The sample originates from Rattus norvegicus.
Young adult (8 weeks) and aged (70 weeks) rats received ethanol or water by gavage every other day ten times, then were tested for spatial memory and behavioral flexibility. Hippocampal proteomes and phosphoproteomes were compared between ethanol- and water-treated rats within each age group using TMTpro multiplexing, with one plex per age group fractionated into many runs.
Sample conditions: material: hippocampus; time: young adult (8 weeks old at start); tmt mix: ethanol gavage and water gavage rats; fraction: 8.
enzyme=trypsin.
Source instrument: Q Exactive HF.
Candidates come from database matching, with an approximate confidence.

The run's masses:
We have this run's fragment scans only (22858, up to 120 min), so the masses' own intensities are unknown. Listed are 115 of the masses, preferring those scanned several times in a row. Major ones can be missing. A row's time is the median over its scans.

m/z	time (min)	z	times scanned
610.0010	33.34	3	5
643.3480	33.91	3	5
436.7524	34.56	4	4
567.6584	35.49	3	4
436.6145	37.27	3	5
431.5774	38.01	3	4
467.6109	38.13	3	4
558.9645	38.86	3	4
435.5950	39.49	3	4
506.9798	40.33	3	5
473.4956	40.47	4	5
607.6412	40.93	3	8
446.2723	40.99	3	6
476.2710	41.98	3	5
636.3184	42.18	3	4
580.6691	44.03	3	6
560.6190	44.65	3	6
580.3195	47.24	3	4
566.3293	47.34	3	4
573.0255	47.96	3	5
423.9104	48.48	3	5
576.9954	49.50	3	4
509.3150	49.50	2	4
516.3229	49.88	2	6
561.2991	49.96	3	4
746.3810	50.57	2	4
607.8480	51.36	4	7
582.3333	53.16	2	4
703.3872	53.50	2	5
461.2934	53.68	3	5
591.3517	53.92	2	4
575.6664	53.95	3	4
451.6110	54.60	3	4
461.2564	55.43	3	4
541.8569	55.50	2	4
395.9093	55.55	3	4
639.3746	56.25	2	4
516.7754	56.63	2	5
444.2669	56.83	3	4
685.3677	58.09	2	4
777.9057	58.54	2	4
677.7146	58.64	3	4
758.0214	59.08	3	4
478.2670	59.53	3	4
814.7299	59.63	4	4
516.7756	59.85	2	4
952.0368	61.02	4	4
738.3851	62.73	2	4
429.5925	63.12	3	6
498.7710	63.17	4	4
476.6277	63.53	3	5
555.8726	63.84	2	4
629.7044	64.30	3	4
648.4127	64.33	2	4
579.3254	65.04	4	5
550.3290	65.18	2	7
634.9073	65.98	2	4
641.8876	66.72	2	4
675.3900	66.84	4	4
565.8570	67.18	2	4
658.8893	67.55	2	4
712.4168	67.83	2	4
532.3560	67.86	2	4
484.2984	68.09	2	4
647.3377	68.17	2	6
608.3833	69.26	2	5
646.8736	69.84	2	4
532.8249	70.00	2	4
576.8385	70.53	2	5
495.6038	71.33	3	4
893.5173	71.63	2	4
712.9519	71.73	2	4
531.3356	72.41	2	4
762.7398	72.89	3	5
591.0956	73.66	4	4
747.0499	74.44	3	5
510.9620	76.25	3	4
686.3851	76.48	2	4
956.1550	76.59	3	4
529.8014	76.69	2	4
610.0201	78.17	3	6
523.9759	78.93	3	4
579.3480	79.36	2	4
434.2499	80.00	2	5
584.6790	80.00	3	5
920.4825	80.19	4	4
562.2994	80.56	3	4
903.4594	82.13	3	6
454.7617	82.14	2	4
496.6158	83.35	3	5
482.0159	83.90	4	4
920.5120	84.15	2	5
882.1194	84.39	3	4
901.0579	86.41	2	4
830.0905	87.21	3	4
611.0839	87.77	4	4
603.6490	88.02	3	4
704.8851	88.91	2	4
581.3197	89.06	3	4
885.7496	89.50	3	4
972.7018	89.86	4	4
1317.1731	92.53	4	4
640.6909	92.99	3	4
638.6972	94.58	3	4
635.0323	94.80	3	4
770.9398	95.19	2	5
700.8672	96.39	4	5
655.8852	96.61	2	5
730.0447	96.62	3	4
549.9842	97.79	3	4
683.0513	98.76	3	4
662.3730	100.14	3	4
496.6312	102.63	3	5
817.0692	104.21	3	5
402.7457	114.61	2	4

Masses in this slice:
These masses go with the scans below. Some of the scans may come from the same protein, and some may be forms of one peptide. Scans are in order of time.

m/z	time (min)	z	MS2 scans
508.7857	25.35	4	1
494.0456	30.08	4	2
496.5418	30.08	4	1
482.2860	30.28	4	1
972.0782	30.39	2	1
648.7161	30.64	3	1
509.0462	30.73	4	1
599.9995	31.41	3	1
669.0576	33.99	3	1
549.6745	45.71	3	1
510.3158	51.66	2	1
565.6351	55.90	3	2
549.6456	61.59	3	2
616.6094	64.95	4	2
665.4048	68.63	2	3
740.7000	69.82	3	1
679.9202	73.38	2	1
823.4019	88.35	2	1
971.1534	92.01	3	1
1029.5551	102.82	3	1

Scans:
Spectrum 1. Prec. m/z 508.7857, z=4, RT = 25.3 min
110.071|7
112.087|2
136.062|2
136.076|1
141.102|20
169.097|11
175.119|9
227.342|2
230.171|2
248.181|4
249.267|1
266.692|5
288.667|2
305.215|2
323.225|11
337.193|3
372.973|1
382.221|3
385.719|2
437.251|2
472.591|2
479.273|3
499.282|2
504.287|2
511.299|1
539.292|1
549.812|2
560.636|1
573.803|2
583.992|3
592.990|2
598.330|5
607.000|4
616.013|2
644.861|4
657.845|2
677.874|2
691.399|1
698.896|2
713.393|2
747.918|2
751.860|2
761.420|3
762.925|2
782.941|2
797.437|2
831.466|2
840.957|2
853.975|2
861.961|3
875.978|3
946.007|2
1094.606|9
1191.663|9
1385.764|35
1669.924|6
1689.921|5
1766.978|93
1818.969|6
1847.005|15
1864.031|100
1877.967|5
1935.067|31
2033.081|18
Fragment matches: no assignments
Interpretation: unidentified

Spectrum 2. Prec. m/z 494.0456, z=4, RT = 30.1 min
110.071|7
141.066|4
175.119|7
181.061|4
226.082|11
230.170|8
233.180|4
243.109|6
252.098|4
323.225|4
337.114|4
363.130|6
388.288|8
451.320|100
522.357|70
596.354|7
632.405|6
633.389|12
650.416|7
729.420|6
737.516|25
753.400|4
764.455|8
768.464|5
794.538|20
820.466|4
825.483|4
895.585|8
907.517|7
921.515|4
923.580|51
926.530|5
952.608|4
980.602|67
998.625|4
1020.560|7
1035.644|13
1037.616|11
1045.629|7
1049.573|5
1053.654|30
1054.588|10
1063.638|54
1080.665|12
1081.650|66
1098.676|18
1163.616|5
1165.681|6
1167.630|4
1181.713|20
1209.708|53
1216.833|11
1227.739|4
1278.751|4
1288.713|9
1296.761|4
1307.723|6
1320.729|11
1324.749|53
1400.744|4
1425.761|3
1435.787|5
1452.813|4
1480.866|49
Fragment matches:
QN internal 243.109
y1 451.320
y2 522.357
b6-H2O^2+ 596.354
y3-H2O 632.405
y3-NH3 633.389
y3 650.416
b1 737.516
y4 764.455
b2 794.538
a3 895.585
b3 923.580
a4 952.608
b4 980.602
a5 1053.654
b5-H2O 1063.638
b5 1081.650
a6 1181.713
b6 1209.708
Interpretation: (+304.21)-K(+304.21)GEGTQNQAK(+304.21) (confidence 0.99)

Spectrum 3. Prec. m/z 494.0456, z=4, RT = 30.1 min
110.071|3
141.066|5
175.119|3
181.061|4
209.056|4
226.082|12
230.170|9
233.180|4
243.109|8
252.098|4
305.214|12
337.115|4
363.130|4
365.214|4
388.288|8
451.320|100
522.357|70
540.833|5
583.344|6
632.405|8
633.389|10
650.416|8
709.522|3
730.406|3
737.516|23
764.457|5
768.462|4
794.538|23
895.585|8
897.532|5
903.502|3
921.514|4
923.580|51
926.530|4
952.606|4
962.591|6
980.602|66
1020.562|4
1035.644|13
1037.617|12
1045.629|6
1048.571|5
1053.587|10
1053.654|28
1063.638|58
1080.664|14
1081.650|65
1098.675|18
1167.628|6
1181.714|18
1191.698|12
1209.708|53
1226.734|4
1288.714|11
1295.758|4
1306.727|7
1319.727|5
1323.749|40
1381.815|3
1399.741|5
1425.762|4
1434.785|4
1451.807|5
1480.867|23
The same precursor as scan 2 and at about the same time. Shared peaks include scan 2's b3, b4, b5, b6, y1, y2, y3 and y4.
Fragment matches:
QN internal 243.109
intact tag 305.214
y1 451.320
y2 522.357
y3-H2O 632.405
y3-NH3 633.389
y3 650.416
a1 709.522
b1 737.516
y4 764.457
b2 794.538
a3 895.585
b3 923.580
a4 952.606
b4-H2O 962.591
b4 980.602
a5 1053.654
b5-H2O 1063.638
b5 1081.650
a6 1181.714
b6-H2O 1191.698
b6 1209.708
a7 1295.758
b7-NH3 1306.727
b7 1323.749
b8-NH3 1434.785
b8 1451.807
Interpretation: (+304.21)-K(+304.21)GEGTQNQAK(+304.21) (confidence 0.99)

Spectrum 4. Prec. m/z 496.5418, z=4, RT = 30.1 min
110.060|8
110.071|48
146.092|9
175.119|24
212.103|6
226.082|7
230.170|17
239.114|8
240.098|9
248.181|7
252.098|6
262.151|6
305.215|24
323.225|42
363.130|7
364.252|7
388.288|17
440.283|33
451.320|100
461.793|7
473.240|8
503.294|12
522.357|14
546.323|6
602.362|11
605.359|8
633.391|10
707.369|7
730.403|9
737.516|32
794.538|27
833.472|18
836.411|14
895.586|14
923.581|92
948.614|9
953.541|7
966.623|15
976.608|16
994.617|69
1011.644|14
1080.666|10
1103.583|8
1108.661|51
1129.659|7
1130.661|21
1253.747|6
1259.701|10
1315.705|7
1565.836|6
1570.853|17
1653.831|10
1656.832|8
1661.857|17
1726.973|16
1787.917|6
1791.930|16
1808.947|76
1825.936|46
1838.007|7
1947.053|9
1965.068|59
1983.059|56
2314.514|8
Fragment matches:
intact tag 305.215
y1 451.320
y2 522.357
b5-NH3^2+ 546.323
y3-NH3 633.391
y4-NH3 730.403
b1 737.516
b2 794.538
a3 895.586
b3 923.581
a4 966.623
b4-H2O 976.608
b4 994.617
a5 1080.666
b5 1108.661
Interpretation: (+304.21)-K(+304.21)GEANQN(-17.03)QAK(+304.21) (confidence 0.35) or (+304.21)-K(+304.21)GEANQNQ(-17.03)AK(+304.21) (confidence 0.30) or anything else (confidence 0.35)

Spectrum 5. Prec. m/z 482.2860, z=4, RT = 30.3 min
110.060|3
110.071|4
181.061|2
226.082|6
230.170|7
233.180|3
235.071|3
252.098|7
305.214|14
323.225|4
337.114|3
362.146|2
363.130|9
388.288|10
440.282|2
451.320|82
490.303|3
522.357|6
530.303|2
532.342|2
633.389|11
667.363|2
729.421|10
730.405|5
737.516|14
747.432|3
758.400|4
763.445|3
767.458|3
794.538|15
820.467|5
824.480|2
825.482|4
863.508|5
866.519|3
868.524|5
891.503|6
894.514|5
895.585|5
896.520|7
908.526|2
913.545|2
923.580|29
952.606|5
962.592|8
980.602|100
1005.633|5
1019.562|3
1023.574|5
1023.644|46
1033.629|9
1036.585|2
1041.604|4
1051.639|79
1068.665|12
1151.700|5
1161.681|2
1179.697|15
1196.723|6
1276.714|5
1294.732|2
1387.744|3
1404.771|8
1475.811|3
Fragment matches:
QN(-17.03) internal 226.082
intact tag 305.214
y1 451.320
y2 522.357
y3-NH3 633.389
y4-H2O 729.421
y4-NH3 730.405
b1 737.516
y4 747.432
b2 794.538
a3 895.585
b3 923.580
a4 952.606
b4-H2O 962.592
b4 980.602
a5 1023.644
b5-H2O 1033.629
b5 1051.639
a6 1151.700
b6-H2O 1161.681
b6 1179.697
b7 1276.714
b8-NH3 1387.744
b8 1404.771
b9 1475.811
Interpretation: (+304.21)-K(+304.21)GEGAQN(-17.03)QAK(+304.21) (confidence 0.60) or (+304.21)-K(+304.21)GEGAQNQ(-17.03)AK(+304.21) (confidence 0.15) or anything else (confidence 0.25)

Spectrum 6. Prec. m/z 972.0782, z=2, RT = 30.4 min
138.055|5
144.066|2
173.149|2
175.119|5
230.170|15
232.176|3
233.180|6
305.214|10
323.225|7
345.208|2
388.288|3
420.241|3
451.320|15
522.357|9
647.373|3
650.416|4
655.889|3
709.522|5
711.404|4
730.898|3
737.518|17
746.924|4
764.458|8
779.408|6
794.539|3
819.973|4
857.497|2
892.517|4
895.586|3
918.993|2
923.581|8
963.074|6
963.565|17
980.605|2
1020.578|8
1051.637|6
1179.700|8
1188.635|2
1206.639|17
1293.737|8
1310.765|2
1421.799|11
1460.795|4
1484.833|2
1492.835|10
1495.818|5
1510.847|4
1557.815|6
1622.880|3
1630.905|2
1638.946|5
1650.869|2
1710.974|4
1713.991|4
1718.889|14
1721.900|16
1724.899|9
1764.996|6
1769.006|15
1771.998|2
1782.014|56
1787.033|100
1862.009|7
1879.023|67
Fragment matches:
intact tag 305.214
y1 451.320
y2 522.357
b7^2+ 647.373
y3 650.416
a1 709.522
b8^2+ 711.404
b1 737.518
b9^2+ 746.924
y4 764.458
b2 794.539
y5 892.517
a3 895.586
b3 923.581
parent-H2O^2+ 963.074
b4 980.605
y7 1020.578
b5 1051.637
b6 1179.700
y9-H2O 1188.635
y9 1206.639
b7 1293.737
b8 1421.799
b9 1492.835
Interpretation: (+304.21)-K(+304.21)GEGAQNQAK(+304.21) (confidence 0.99)

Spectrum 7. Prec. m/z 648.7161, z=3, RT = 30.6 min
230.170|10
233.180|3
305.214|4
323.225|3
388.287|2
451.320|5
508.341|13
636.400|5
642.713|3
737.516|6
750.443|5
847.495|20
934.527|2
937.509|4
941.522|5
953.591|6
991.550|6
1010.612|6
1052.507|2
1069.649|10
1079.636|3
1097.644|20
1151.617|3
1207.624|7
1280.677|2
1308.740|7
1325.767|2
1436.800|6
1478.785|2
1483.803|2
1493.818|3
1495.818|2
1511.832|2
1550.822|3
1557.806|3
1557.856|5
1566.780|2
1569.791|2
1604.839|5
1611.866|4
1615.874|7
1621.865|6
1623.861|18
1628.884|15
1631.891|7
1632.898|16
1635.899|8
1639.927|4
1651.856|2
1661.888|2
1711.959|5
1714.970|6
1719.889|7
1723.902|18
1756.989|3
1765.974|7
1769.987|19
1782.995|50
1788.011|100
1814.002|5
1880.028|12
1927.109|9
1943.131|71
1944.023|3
Fragment matches:
intact tag 305.214
y1 451.320
y2 508.341
y3 636.400
parent-H2O^3+ 642.713
b1 737.516
y4 750.443
y5 847.495
y6 934.527
b3 953.591
y7 991.550
b4 1010.612
a5 1069.649
b5-H2O 1079.636
b5 1097.644
y9 1207.624
b7 1308.740
b8 1436.800
b9 1493.818
Interpretation: (+304.21)-K(+304.21)SEGSPNQGK(+304.21) (confidence 0.99)

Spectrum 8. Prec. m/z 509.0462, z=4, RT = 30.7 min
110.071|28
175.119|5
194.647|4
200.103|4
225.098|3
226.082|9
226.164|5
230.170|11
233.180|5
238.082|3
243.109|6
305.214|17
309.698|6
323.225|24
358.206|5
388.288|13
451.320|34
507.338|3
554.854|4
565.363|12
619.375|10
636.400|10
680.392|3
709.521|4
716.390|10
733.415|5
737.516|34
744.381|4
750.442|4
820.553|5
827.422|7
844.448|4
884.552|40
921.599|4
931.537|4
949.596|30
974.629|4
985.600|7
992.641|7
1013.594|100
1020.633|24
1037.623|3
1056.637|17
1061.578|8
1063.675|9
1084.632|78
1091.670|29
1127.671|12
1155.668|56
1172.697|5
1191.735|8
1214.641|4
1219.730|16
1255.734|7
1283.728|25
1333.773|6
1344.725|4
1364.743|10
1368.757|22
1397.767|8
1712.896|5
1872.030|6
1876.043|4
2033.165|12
Fragment matches:
AQ internal 200.103
y1^2+ 226.164
QN internal 243.109
intact tag 305.214
y1 451.320
y3-NH3 619.375
y3 636.400
a1 709.521
y4-NH3 733.415
b1 737.516
y4 750.442
b2-CH4SO 820.553
b2 884.552
b3-CH4SO 949.596
a3 985.600
b3 1013.594
b4-CH4SO 1020.633
a4 1056.637
b4 1084.632
b5-CH4SO 1091.670
a5 1127.671
b5 1155.668
b6-CH4SO 1219.730
a6 1255.734
b6 1283.728
b7-CH4SO 1333.773
b7 1397.767
parent 2033.165
Interpretation: (+304.21)-K(+304.21)M(+15.99)EAAQNQGK(+304.21) (confidence 0.99)

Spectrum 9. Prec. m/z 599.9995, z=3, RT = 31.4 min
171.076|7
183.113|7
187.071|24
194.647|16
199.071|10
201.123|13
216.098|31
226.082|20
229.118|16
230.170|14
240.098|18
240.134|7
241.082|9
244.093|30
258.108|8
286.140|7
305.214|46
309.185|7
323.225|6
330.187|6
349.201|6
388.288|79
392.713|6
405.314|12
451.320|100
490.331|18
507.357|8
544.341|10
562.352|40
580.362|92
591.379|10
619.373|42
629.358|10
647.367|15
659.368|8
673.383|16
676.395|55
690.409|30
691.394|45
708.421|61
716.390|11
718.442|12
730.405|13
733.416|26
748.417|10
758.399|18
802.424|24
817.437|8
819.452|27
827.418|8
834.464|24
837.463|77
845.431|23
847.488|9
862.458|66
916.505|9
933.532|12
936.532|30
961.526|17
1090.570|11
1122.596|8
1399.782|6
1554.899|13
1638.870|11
Fragment matches:
GE internal 187.071
EV-CO internal 201.123
a2 216.098
b2-H2O 226.082
EV internal 229.118
EQ-H2O internal 240.098
b2 244.093
EQ internal 258.108
GEV internal 286.140
intact tag 305.214
b3-NH3^2+ 330.187
y1 451.320
K(+304.21)G internal 490.331
y2-H2O 562.352
y2 580.362
EK(+304.21)G internal 619.373
b3-NH3 659.368
b3 676.395
y3-H2O 690.409
y3-NH3 691.394
y3 708.421
b4-NH3 716.390
K(+304.21)GEV internal 718.442
b4 733.416
EK(+304.21)GE internal 748.417
y4-H2O 819.452
a5 834.464
y4 837.463
b5-NH3 845.431
b5 862.458
a6 933.532
y5 936.532
b6 961.526
b7 1090.570
y7 1122.596
y8 1554.899
Interpretation: NEK(+304.21)GEVEQEK(+304.21) (confidence 0.99)

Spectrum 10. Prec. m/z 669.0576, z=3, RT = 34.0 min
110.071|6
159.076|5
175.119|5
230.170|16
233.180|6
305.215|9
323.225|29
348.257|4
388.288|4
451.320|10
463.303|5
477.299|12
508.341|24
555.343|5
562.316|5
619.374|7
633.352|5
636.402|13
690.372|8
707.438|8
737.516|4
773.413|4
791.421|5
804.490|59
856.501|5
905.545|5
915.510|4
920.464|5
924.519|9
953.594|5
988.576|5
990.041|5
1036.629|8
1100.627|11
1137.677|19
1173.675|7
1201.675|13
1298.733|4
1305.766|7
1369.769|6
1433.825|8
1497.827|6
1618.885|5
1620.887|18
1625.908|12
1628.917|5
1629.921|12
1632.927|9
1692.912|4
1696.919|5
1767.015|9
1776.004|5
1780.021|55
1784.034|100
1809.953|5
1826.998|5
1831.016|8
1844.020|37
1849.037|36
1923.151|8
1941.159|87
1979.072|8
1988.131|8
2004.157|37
Fragment matches:
intact tag 305.215
y1 451.320
b3^2+ 477.299
y2 508.341
y3-NH3 619.374
y3 636.402
y4 707.438
b1 737.516
y5 804.490
y6 905.545
b3 953.594
y7-CH4SO 988.576
b4-CH4SO 1036.629
b4 1100.627
b5-CH4SO 1137.677
a5 1173.675
b5 1201.675
b6 1298.733
b7-CH4SO 1305.766
b7 1369.769
b8-CH4SO 1433.825
b8 1497.827
Interpretation: (+304.21)-K(+304.21)SEM(+15.99)TPAQGK(+304.21) (confidence 0.99)

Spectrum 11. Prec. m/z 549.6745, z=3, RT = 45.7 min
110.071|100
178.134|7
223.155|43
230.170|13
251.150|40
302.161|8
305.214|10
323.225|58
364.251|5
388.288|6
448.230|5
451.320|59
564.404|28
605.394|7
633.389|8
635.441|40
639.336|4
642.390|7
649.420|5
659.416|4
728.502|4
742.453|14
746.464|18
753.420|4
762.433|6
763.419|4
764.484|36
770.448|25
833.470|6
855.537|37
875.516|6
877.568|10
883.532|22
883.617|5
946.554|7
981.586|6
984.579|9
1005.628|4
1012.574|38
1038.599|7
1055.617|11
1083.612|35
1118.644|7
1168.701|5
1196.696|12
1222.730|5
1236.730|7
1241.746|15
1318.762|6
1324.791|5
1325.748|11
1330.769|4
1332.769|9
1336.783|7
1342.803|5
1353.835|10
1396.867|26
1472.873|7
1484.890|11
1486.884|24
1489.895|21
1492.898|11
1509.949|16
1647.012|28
Fragment matches:
imm H 110.071
intact tag 305.214
y1 451.320
y2 564.404
y3 635.441
b3 642.390
a4 742.453
b4-NH3 753.420
y4 764.484
b4 770.448
a5 855.537
y5 877.568
b5 883.532
a6 984.579
y6 1005.628
b6 1012.574
a7 1055.617
b7 1083.612
a8 1168.701
b8 1196.696
parent 1647.012
Interpretation: (+304.21)-HLSQLEAIK(+304.21) (confidence 0.99)

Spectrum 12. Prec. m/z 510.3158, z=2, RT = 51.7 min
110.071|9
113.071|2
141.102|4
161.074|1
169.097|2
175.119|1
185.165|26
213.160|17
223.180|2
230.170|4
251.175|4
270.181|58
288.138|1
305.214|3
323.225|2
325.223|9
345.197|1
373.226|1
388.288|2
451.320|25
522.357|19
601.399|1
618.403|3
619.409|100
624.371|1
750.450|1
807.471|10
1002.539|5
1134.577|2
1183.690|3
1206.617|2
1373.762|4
Fragment matches:
PA-CO internal 141.102
PA internal 169.097
a2 185.165
b2 213.160
b3 270.181
VGM internal 288.138
intact tag 305.214
y1 451.320
y2 522.357
y3-H2O 601.399
y3 619.409
y4 750.450
y5 807.471
Interpretation: LVGMPAK(+304.21) (confidence 0.99)

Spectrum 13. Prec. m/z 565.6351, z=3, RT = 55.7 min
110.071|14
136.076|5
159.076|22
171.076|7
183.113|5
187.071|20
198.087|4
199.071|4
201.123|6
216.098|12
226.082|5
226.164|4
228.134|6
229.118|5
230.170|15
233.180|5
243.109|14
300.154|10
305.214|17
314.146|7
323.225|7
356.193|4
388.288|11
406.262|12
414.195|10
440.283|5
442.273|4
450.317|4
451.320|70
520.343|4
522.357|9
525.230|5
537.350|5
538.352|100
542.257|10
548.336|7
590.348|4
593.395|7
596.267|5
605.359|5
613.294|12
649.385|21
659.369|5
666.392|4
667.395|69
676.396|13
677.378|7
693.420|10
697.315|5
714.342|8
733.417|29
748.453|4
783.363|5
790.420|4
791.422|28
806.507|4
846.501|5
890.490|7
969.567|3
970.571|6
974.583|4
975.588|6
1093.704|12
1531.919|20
Fragment matches:
a2 159.076
b2 187.071
SQ-H2O internal 198.087
VE-CO internal 201.123
SQ internal 216.098
y1^2+ 226.164
LN internal 228.134
VE internal 229.118
NQ internal 243.109
b3 300.154
intact tag 305.214
NQA internal 314.146
LNQ internal 356.193
b4 414.195
y1 451.320
y2-H2O 520.343
b5-NH3 525.230
y2 538.352
b5 542.257
b6-NH3 596.267
b6 613.294
y3-H2O 649.385
y3 667.395
b7-NH3 697.315
b7 714.342
y4-H2O 748.453
b8-H2O 783.363
Interpretation: DALNQATSQVESK(+304.21) (confidence 0.99)

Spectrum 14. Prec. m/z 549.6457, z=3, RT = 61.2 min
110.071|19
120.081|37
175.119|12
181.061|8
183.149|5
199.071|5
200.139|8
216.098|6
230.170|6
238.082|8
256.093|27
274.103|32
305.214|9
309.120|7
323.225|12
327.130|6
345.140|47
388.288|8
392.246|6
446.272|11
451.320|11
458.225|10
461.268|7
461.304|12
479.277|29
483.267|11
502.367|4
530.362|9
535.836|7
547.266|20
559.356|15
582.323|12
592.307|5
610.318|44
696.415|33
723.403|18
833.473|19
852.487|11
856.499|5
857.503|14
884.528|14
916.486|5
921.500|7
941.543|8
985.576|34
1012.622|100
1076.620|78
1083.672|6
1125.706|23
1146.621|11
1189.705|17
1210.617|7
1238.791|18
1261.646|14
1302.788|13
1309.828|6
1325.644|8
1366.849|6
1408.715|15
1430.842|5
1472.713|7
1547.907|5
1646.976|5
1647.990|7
Fragment matches:
y1 175.119
b2-H2O 199.071
SGA internal 216.098
b3-H2O 256.093
b3 274.103
intact tag 305.214
b4-H2O 327.130
b4 345.140
b5 458.225
y4-CH4SO 483.267
y4 547.266
y6-CH4SO 1012.622
y6 1076.620
y7-CH4SO 1125.706
y7 1189.705
y8-CH4SO 1238.791
y8 1302.788
y9-CH4SO 1309.828
y10-CH4SO 1366.849
y10 1430.842
Interpretation: (+42.01)-SSGALLPK(+304.21)PQM(+15.99)R (confidence 0.99)
Likely co-fragmented peptide: (+304.21)-SSMLFDTM(+15.99)QHHLALSR (4+), giving y4 446.272, b2 479.277, y5 559.356, b3 610.318, y6 696.415, b4 723.403, y7 833.473

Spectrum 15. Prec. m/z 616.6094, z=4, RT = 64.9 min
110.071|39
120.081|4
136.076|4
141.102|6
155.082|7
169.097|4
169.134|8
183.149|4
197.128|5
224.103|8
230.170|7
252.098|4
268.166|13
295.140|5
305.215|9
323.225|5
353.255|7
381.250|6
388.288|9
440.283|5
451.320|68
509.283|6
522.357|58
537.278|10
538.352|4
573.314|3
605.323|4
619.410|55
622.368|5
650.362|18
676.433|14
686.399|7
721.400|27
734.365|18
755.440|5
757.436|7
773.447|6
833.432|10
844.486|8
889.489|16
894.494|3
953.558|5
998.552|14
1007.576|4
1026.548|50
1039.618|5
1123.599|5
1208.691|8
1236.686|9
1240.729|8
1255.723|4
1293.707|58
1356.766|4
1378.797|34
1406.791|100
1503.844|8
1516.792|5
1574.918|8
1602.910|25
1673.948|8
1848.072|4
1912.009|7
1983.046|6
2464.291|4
Fragment matches:
imm H 110.071
AP-CO internal 141.102
GP internal 155.082
AP internal 169.097
PV-CO internal 169.134
PV internal 197.128
PLG internal 268.166
intact tag 305.215
PLGL internal 381.250
y1 451.320
a5 509.283
y2 522.357
b5 537.278
PAHPLG internal 573.314
y3 619.410
a6 622.368
b6 650.362
y4 676.433
b7 721.400
y5-NH3 773.447
y6-NH3 844.486
b9 889.489
b18^2+ 894.494
a10 998.552
b10 1026.548
b11 1123.599
a12 1208.691
b12 1236.686
b13 1293.707
a14 1378.797
b14 1406.791
b15 1503.844
a16 1574.918
b16 1602.910
b17 1673.948
Interpretation: TGLQHLAPAHPLGLPVANGPAK(+304.21) (confidence 0.99)

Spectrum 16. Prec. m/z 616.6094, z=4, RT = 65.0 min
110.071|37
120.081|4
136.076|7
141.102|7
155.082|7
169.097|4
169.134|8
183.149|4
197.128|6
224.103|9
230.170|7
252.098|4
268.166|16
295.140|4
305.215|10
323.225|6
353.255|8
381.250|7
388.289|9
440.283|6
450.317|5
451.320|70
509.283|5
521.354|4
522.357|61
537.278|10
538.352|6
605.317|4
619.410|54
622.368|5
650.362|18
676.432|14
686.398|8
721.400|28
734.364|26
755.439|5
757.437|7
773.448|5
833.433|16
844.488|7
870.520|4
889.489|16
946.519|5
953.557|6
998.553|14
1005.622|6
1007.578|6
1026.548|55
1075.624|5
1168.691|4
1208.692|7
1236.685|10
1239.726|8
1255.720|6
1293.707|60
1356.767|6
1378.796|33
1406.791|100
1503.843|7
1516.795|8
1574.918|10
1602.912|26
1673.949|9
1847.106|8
The same precursor as scan 15 and at about the same time. The peaks in common include scan 15's b14, b15, b16, b17, y1, y2, y3 and y4.
Fragment matches:
imm H 110.071
AP-CO internal 141.102
GP internal 155.082
AP internal 169.097
PV-CO internal 169.134
PV internal 197.128
PLG internal 268.166
intact tag 305.215
PLGL internal 381.250
y1 451.320
a5 509.283
y2 522.357
b5 537.278
y3 619.410
a6 622.368
b6 650.362
y4 676.432
b7 721.400
y5-NH3 773.448
y6-NH3 844.488
b9 889.489
a10 998.553
b10 1026.548
a12 1208.692
b12 1236.685
b13 1293.707
a14 1378.796
b14 1406.791
b15 1503.843
a16 1574.918
b16 1602.912
b17 1673.949
Interpretation: TGLQHLAPAHPLGLPVANGPAK(+304.21) (confidence 0.99)

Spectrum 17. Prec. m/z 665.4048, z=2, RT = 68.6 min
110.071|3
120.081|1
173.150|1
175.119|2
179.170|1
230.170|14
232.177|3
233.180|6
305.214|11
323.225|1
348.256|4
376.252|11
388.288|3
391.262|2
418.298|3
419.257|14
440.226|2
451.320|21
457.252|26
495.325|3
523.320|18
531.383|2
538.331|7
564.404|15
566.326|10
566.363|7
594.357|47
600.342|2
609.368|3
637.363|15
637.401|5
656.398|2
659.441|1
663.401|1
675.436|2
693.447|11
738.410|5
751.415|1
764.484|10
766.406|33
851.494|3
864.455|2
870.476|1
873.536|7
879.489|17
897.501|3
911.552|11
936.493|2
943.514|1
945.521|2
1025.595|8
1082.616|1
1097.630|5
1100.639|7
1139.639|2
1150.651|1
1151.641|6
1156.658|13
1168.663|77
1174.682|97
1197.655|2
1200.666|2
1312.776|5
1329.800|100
Fragment matches:
imm F 120.081
intact tag 305.214
a1 348.256
b1 376.252
y1 451.320
a2 495.325
b2 523.320
y2 564.404
a4 609.368
b4 637.363
parent-H2O^2+ 656.398
y3-H2O 675.436
y3 693.447
a5 738.410
b5 766.406
a6 851.494
b6 879.489
parent 1329.800
Interpretation: (+304.21)-AFGGEIK(+304.21) (confidence 0.95)

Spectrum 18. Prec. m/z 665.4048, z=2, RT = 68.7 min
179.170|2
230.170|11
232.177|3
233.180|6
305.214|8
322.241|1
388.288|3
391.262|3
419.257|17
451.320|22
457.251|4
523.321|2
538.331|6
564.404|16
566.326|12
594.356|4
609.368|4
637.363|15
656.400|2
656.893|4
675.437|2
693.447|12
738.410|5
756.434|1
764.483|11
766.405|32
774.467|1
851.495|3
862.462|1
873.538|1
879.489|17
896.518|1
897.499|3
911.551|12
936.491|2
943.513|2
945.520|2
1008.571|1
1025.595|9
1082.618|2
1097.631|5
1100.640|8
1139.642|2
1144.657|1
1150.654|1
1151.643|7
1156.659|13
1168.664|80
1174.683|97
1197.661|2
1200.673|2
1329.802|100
Same precursor as scan 17 and at about the same time. Shared peaks include that scan's b2, b4, b5, b6, y1, y2 and y3.
Fragment matches:
intact tag 305.214
y1 451.320
b2 523.321
y2 564.404
a4 609.368
b4 637.363
parent-H2O^2+ 656.400
parent-NH3^2+ 656.893
y3-H2O 675.437
y3 693.447
a5 738.410
b5 766.405
a6 851.495
b6 879.489
parent 1329.802
Interpretation: (+304.21)-AFGGEIK(+304.21) (confidence 0.90)

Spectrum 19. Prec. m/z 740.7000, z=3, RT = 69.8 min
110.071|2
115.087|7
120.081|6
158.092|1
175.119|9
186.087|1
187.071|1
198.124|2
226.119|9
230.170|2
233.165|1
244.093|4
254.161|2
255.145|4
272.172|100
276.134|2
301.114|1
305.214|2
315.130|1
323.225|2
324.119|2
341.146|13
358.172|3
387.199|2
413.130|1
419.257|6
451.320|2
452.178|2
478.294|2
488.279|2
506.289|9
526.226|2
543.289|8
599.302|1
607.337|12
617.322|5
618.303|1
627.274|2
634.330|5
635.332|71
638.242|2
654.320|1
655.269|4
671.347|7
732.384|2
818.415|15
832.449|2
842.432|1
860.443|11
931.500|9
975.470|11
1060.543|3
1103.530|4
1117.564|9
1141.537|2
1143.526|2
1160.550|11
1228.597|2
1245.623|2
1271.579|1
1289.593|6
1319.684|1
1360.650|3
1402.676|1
Fragment matches:
imm F 120.081
y1-NH3 158.092
y1 175.119
QG internal 186.087
GE internal 187.071
PQ-CO internal 198.124
PQ internal 226.119
QD internal 244.093
y2-H2O 254.161
y2-NH3 255.145
y2 272.172
FQ internal 276.134
DQG internal 301.114
intact tag 305.214
QGE internal 315.130
PQD internal 341.146
y3 387.199
b1 419.257
a2 478.294
b2-H2O 488.279
b2 506.289
PQDQG internal 526.226
y5 543.289
a3 607.337
b3-H2O 617.322
b3-NH3 618.303
b3 635.332
y6-NH3 654.320
PQDQGE internal 655.269
y6 671.347
b4 732.384
y7 818.415
a5 832.449
b5-H2O 842.432
b5 860.443
y8 931.500
b6 975.470
y9 1060.543
b7 1103.530
y10 1117.564
b8-NH3 1143.526
b8 1160.550
y11-NH3 1228.597
y11 1245.623
b9-H2O 1271.579
b9 1289.593
y12 1360.650
b10 1402.676
Interpretation: (+304.21)-NSEPQDQGELFQGVDPR (confidence 0.99)

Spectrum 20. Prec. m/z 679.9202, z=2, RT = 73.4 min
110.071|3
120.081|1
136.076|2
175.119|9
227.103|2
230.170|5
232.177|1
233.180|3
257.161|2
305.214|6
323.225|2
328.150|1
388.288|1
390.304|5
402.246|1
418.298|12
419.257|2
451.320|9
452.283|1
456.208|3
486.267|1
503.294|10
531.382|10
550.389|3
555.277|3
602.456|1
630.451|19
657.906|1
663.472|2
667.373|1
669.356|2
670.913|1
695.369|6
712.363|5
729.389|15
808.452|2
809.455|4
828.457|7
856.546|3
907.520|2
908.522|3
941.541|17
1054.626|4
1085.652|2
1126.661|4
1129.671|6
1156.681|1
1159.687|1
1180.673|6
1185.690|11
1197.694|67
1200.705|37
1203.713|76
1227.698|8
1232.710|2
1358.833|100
Fragment matches:
y1 175.119
y2-NH3 257.161
intact tag 305.214
PET internal 328.150
a1 390.304
y4 402.246
b1 418.298
PETGA internal 456.208
y5-NH3 486.267
y5 503.294
b2 531.382
PETGAV internal 555.277
a3 602.456
b3 630.451
parent-H2O^2+ 670.913
y7-NH3 712.363
y7 729.389
y8 828.457
b5 856.546
y9 941.541
b8 1085.652
parent 1358.833
Interpretation: (+304.21)-ILVPETGAVR (confidence 0.99)

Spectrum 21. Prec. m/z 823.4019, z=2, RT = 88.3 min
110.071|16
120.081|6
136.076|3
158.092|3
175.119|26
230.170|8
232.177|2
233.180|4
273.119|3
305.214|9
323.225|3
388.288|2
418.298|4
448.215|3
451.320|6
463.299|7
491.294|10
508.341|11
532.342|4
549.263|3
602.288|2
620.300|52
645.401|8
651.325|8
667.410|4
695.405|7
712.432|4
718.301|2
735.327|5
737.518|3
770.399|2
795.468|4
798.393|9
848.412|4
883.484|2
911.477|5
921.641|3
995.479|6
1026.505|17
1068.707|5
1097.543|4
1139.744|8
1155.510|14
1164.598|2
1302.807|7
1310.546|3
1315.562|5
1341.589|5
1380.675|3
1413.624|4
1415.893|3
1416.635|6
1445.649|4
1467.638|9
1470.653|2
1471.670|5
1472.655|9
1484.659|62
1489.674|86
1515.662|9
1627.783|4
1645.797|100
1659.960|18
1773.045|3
Fragment matches:
imm F 120.081
y1-NH3 158.092
y1 175.119
y2-NH3 273.119
intact tag 305.214
y4 448.215
a1 463.299
b1 491.294
y5 549.263
y6-H2O 602.288
y6 620.300
b2 651.325
y7-NH3 718.301
y7 735.327
a3 770.399
b3 798.393
y8 848.412
a4 883.484
b4 911.477
y9 995.479
b5 1026.505
b6 1097.543
y10 1155.510
parent 1645.797
Interpretation: (+304.21)-WC(+57.02)FLDATSADR (confidence 0.99)

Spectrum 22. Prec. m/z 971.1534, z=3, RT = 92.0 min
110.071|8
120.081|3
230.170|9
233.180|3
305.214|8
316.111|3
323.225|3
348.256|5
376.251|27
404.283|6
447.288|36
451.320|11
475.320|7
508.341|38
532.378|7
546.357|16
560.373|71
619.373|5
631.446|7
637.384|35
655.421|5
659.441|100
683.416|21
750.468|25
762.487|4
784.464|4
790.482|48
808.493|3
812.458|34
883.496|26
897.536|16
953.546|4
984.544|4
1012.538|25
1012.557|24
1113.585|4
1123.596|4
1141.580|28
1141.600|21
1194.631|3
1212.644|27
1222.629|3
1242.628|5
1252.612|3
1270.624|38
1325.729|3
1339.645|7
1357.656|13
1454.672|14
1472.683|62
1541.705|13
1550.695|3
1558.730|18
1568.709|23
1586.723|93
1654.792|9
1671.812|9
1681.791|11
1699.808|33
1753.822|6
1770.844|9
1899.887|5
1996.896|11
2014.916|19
Fragment matches:
imm H 110.071
imm F 120.081
intact tag 305.214
b1 404.283
y1 451.320
b2 475.320
y2 508.341
b3 546.357
y3-H2O 619.373
y3 637.384
a4 655.421
b4 683.416
y4 750.468
a5 784.464
b5 812.458
b6 883.496
y5 897.536
a7 984.544
b7 1012.538
y6 1012.557
a8 1113.585
y7-H2O 1123.596
b8 1141.580
y7 1141.600
y8-H2O 1194.631
y8 1212.644
a9 1242.628
b9-H2O 1252.612
b9 1270.624
y9 1325.729
b10-H2O 1339.645
b10 1357.656
b11-H2O 1454.672
b11 1472.683
a12 1558.730
b12-H2O 1568.709
b12 1586.723
a13 1671.812
b13-H2O 1681.791
b13 1699.808
b14-NH3 1753.822
b14 1770.844
b15 1899.887
b16-H2O 1996.896
b16 2014.916
Interpretation: (+304.21)-VAAHEAEEESDNIAEDFLEGK(+304.21) (confidence 0.99)

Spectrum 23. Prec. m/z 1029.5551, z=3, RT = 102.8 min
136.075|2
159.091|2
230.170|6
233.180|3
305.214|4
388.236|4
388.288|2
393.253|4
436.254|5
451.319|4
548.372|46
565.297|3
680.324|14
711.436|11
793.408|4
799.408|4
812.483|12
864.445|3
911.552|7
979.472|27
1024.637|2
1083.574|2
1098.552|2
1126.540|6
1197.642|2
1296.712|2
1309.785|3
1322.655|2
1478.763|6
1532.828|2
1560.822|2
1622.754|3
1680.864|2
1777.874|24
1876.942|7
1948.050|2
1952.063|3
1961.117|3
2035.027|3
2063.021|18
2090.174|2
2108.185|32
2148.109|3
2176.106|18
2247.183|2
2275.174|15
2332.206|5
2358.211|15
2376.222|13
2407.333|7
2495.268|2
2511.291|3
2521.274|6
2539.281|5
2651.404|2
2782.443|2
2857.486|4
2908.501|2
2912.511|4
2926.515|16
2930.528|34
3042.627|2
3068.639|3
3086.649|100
Fragment matches:
imm Y 136.075
imm W 159.091
intact tag 305.214
b1 436.254
y1 451.319
y2 548.372
b2 565.297
b3 680.324
y3 711.436
b4 793.408
y4 812.483
b5 864.445
y5 911.552
b6 979.472
y6 1024.637
a7 1098.552
b7 1126.540
y8 1309.785
b9 1322.655
b10 1478.763
b13 1777.874
b14 1876.942
y14 1961.117
a15 2035.027
b15 2063.021
y15-H2O 2090.174
y15 2108.185
a16 2148.109
b16 2176.106
a17 2247.183
b17 2275.174
b18-H2O 2358.211
b18 2376.222
y18 2407.333
a19 2511.291
b19-H2O 2521.274
b19 2539.281
y20 2651.404
parent 3086.649
Interpretation: (+304.21)-MEDIADFPVRPSDVWIVTYPK(+304.21) (confidence 0.99)

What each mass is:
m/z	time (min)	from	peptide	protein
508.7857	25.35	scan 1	unknown	-
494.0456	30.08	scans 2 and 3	(+304.21)-K(+304.21)GEGTQNQAK(+304.21)	Rrbp1
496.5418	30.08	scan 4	(+304.21)-K(+304.21)GEANQN(-17.03)QAK(+304.21) (only a guess)	Rrbp1, if the peptide is right
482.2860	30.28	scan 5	(+304.21)-K(+304.21)GEGAQN(-17.03)QAK(+304.21) (uncertain)	Rrbp1, if the peptide is right
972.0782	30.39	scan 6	(+304.21)-K(+304.21)GEGAQNQAK(+304.21)	Rrbp1
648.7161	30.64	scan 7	(+304.21)-K(+304.21)SEGSPNQGK(+304.21)	Rrbp1
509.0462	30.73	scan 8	(+304.21)-K(+304.21)M(+15.99)EAAQNQGK(+304.21)	Rrbp1
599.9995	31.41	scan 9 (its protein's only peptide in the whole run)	NEK(+304.21)GEVEQEK(+304.21)	Atp2b4 (rests on one peptide)
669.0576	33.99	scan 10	(+304.21)-K(+304.21)SEM(+15.99)TPAQGK(+304.21)	Rrbp1
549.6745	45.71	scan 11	(+304.21)-HLSQLEAIK(+304.21)	Cacna2d3
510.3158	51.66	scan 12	LVGMPAK(+304.21)	Hspa9
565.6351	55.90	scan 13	DALNQATSQVESK(+304.21)	Rrbp1
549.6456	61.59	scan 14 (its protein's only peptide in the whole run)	(+42.01)-SSGALLPK(+304.21)PQM(+15.99)R	Cox6c2 (rests on one peptide)
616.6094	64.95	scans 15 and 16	TGLQHLAPAHPLGLPVANGPAK(+304.21)	Dgki
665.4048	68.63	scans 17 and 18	(+304.21)-AFGGEIK(+304.21)	Cacna2d3
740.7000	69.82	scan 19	(+304.21)-NSEPQDQGELFQGVDPR	Vgf
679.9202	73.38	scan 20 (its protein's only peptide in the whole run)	(+304.21)-ILVPETGAVR	Prrt3 (rests on one peptide)
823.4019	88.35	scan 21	(+304.21)-WC(+57.02)FLDATSADR	Dgki
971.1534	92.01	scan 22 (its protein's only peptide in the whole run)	(+304.21)-VAAHEAEEESDNIAEDFLEGK(+304.21)	Vps37a (rests on one peptide)
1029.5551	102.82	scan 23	(+304.21)-MEDIADFPVRPSDVWIVTYPK(+304.21)	Sult4a1

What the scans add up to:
- Scans 2, 3, 6, 7, 8, 10 and 13: 6 peptides of Ribosome-binding protein 1 (Rrbp1, F1M853). These scans cover residues 210-219, 260-269, 541-550, 611-620, 651-660 and 857-869 of its 1453 residues. Scans 4 and 5 may belong here too.
- Scans 11, 17 and 18: 2 peptides of Voltage-dependent calcium channel subunit alpha-2/delta-3 (Cacna2d3, Q8CFG5). These scans cover residues 48-54 and 660-668 of its 1085 residues.
- Scans 15, 16 and 21: 2 peptides of Diacylglycerol kinase iota (Dgki, F1MAB7). These scans cover residues 135-156 and 805-815 of its 1050 residues.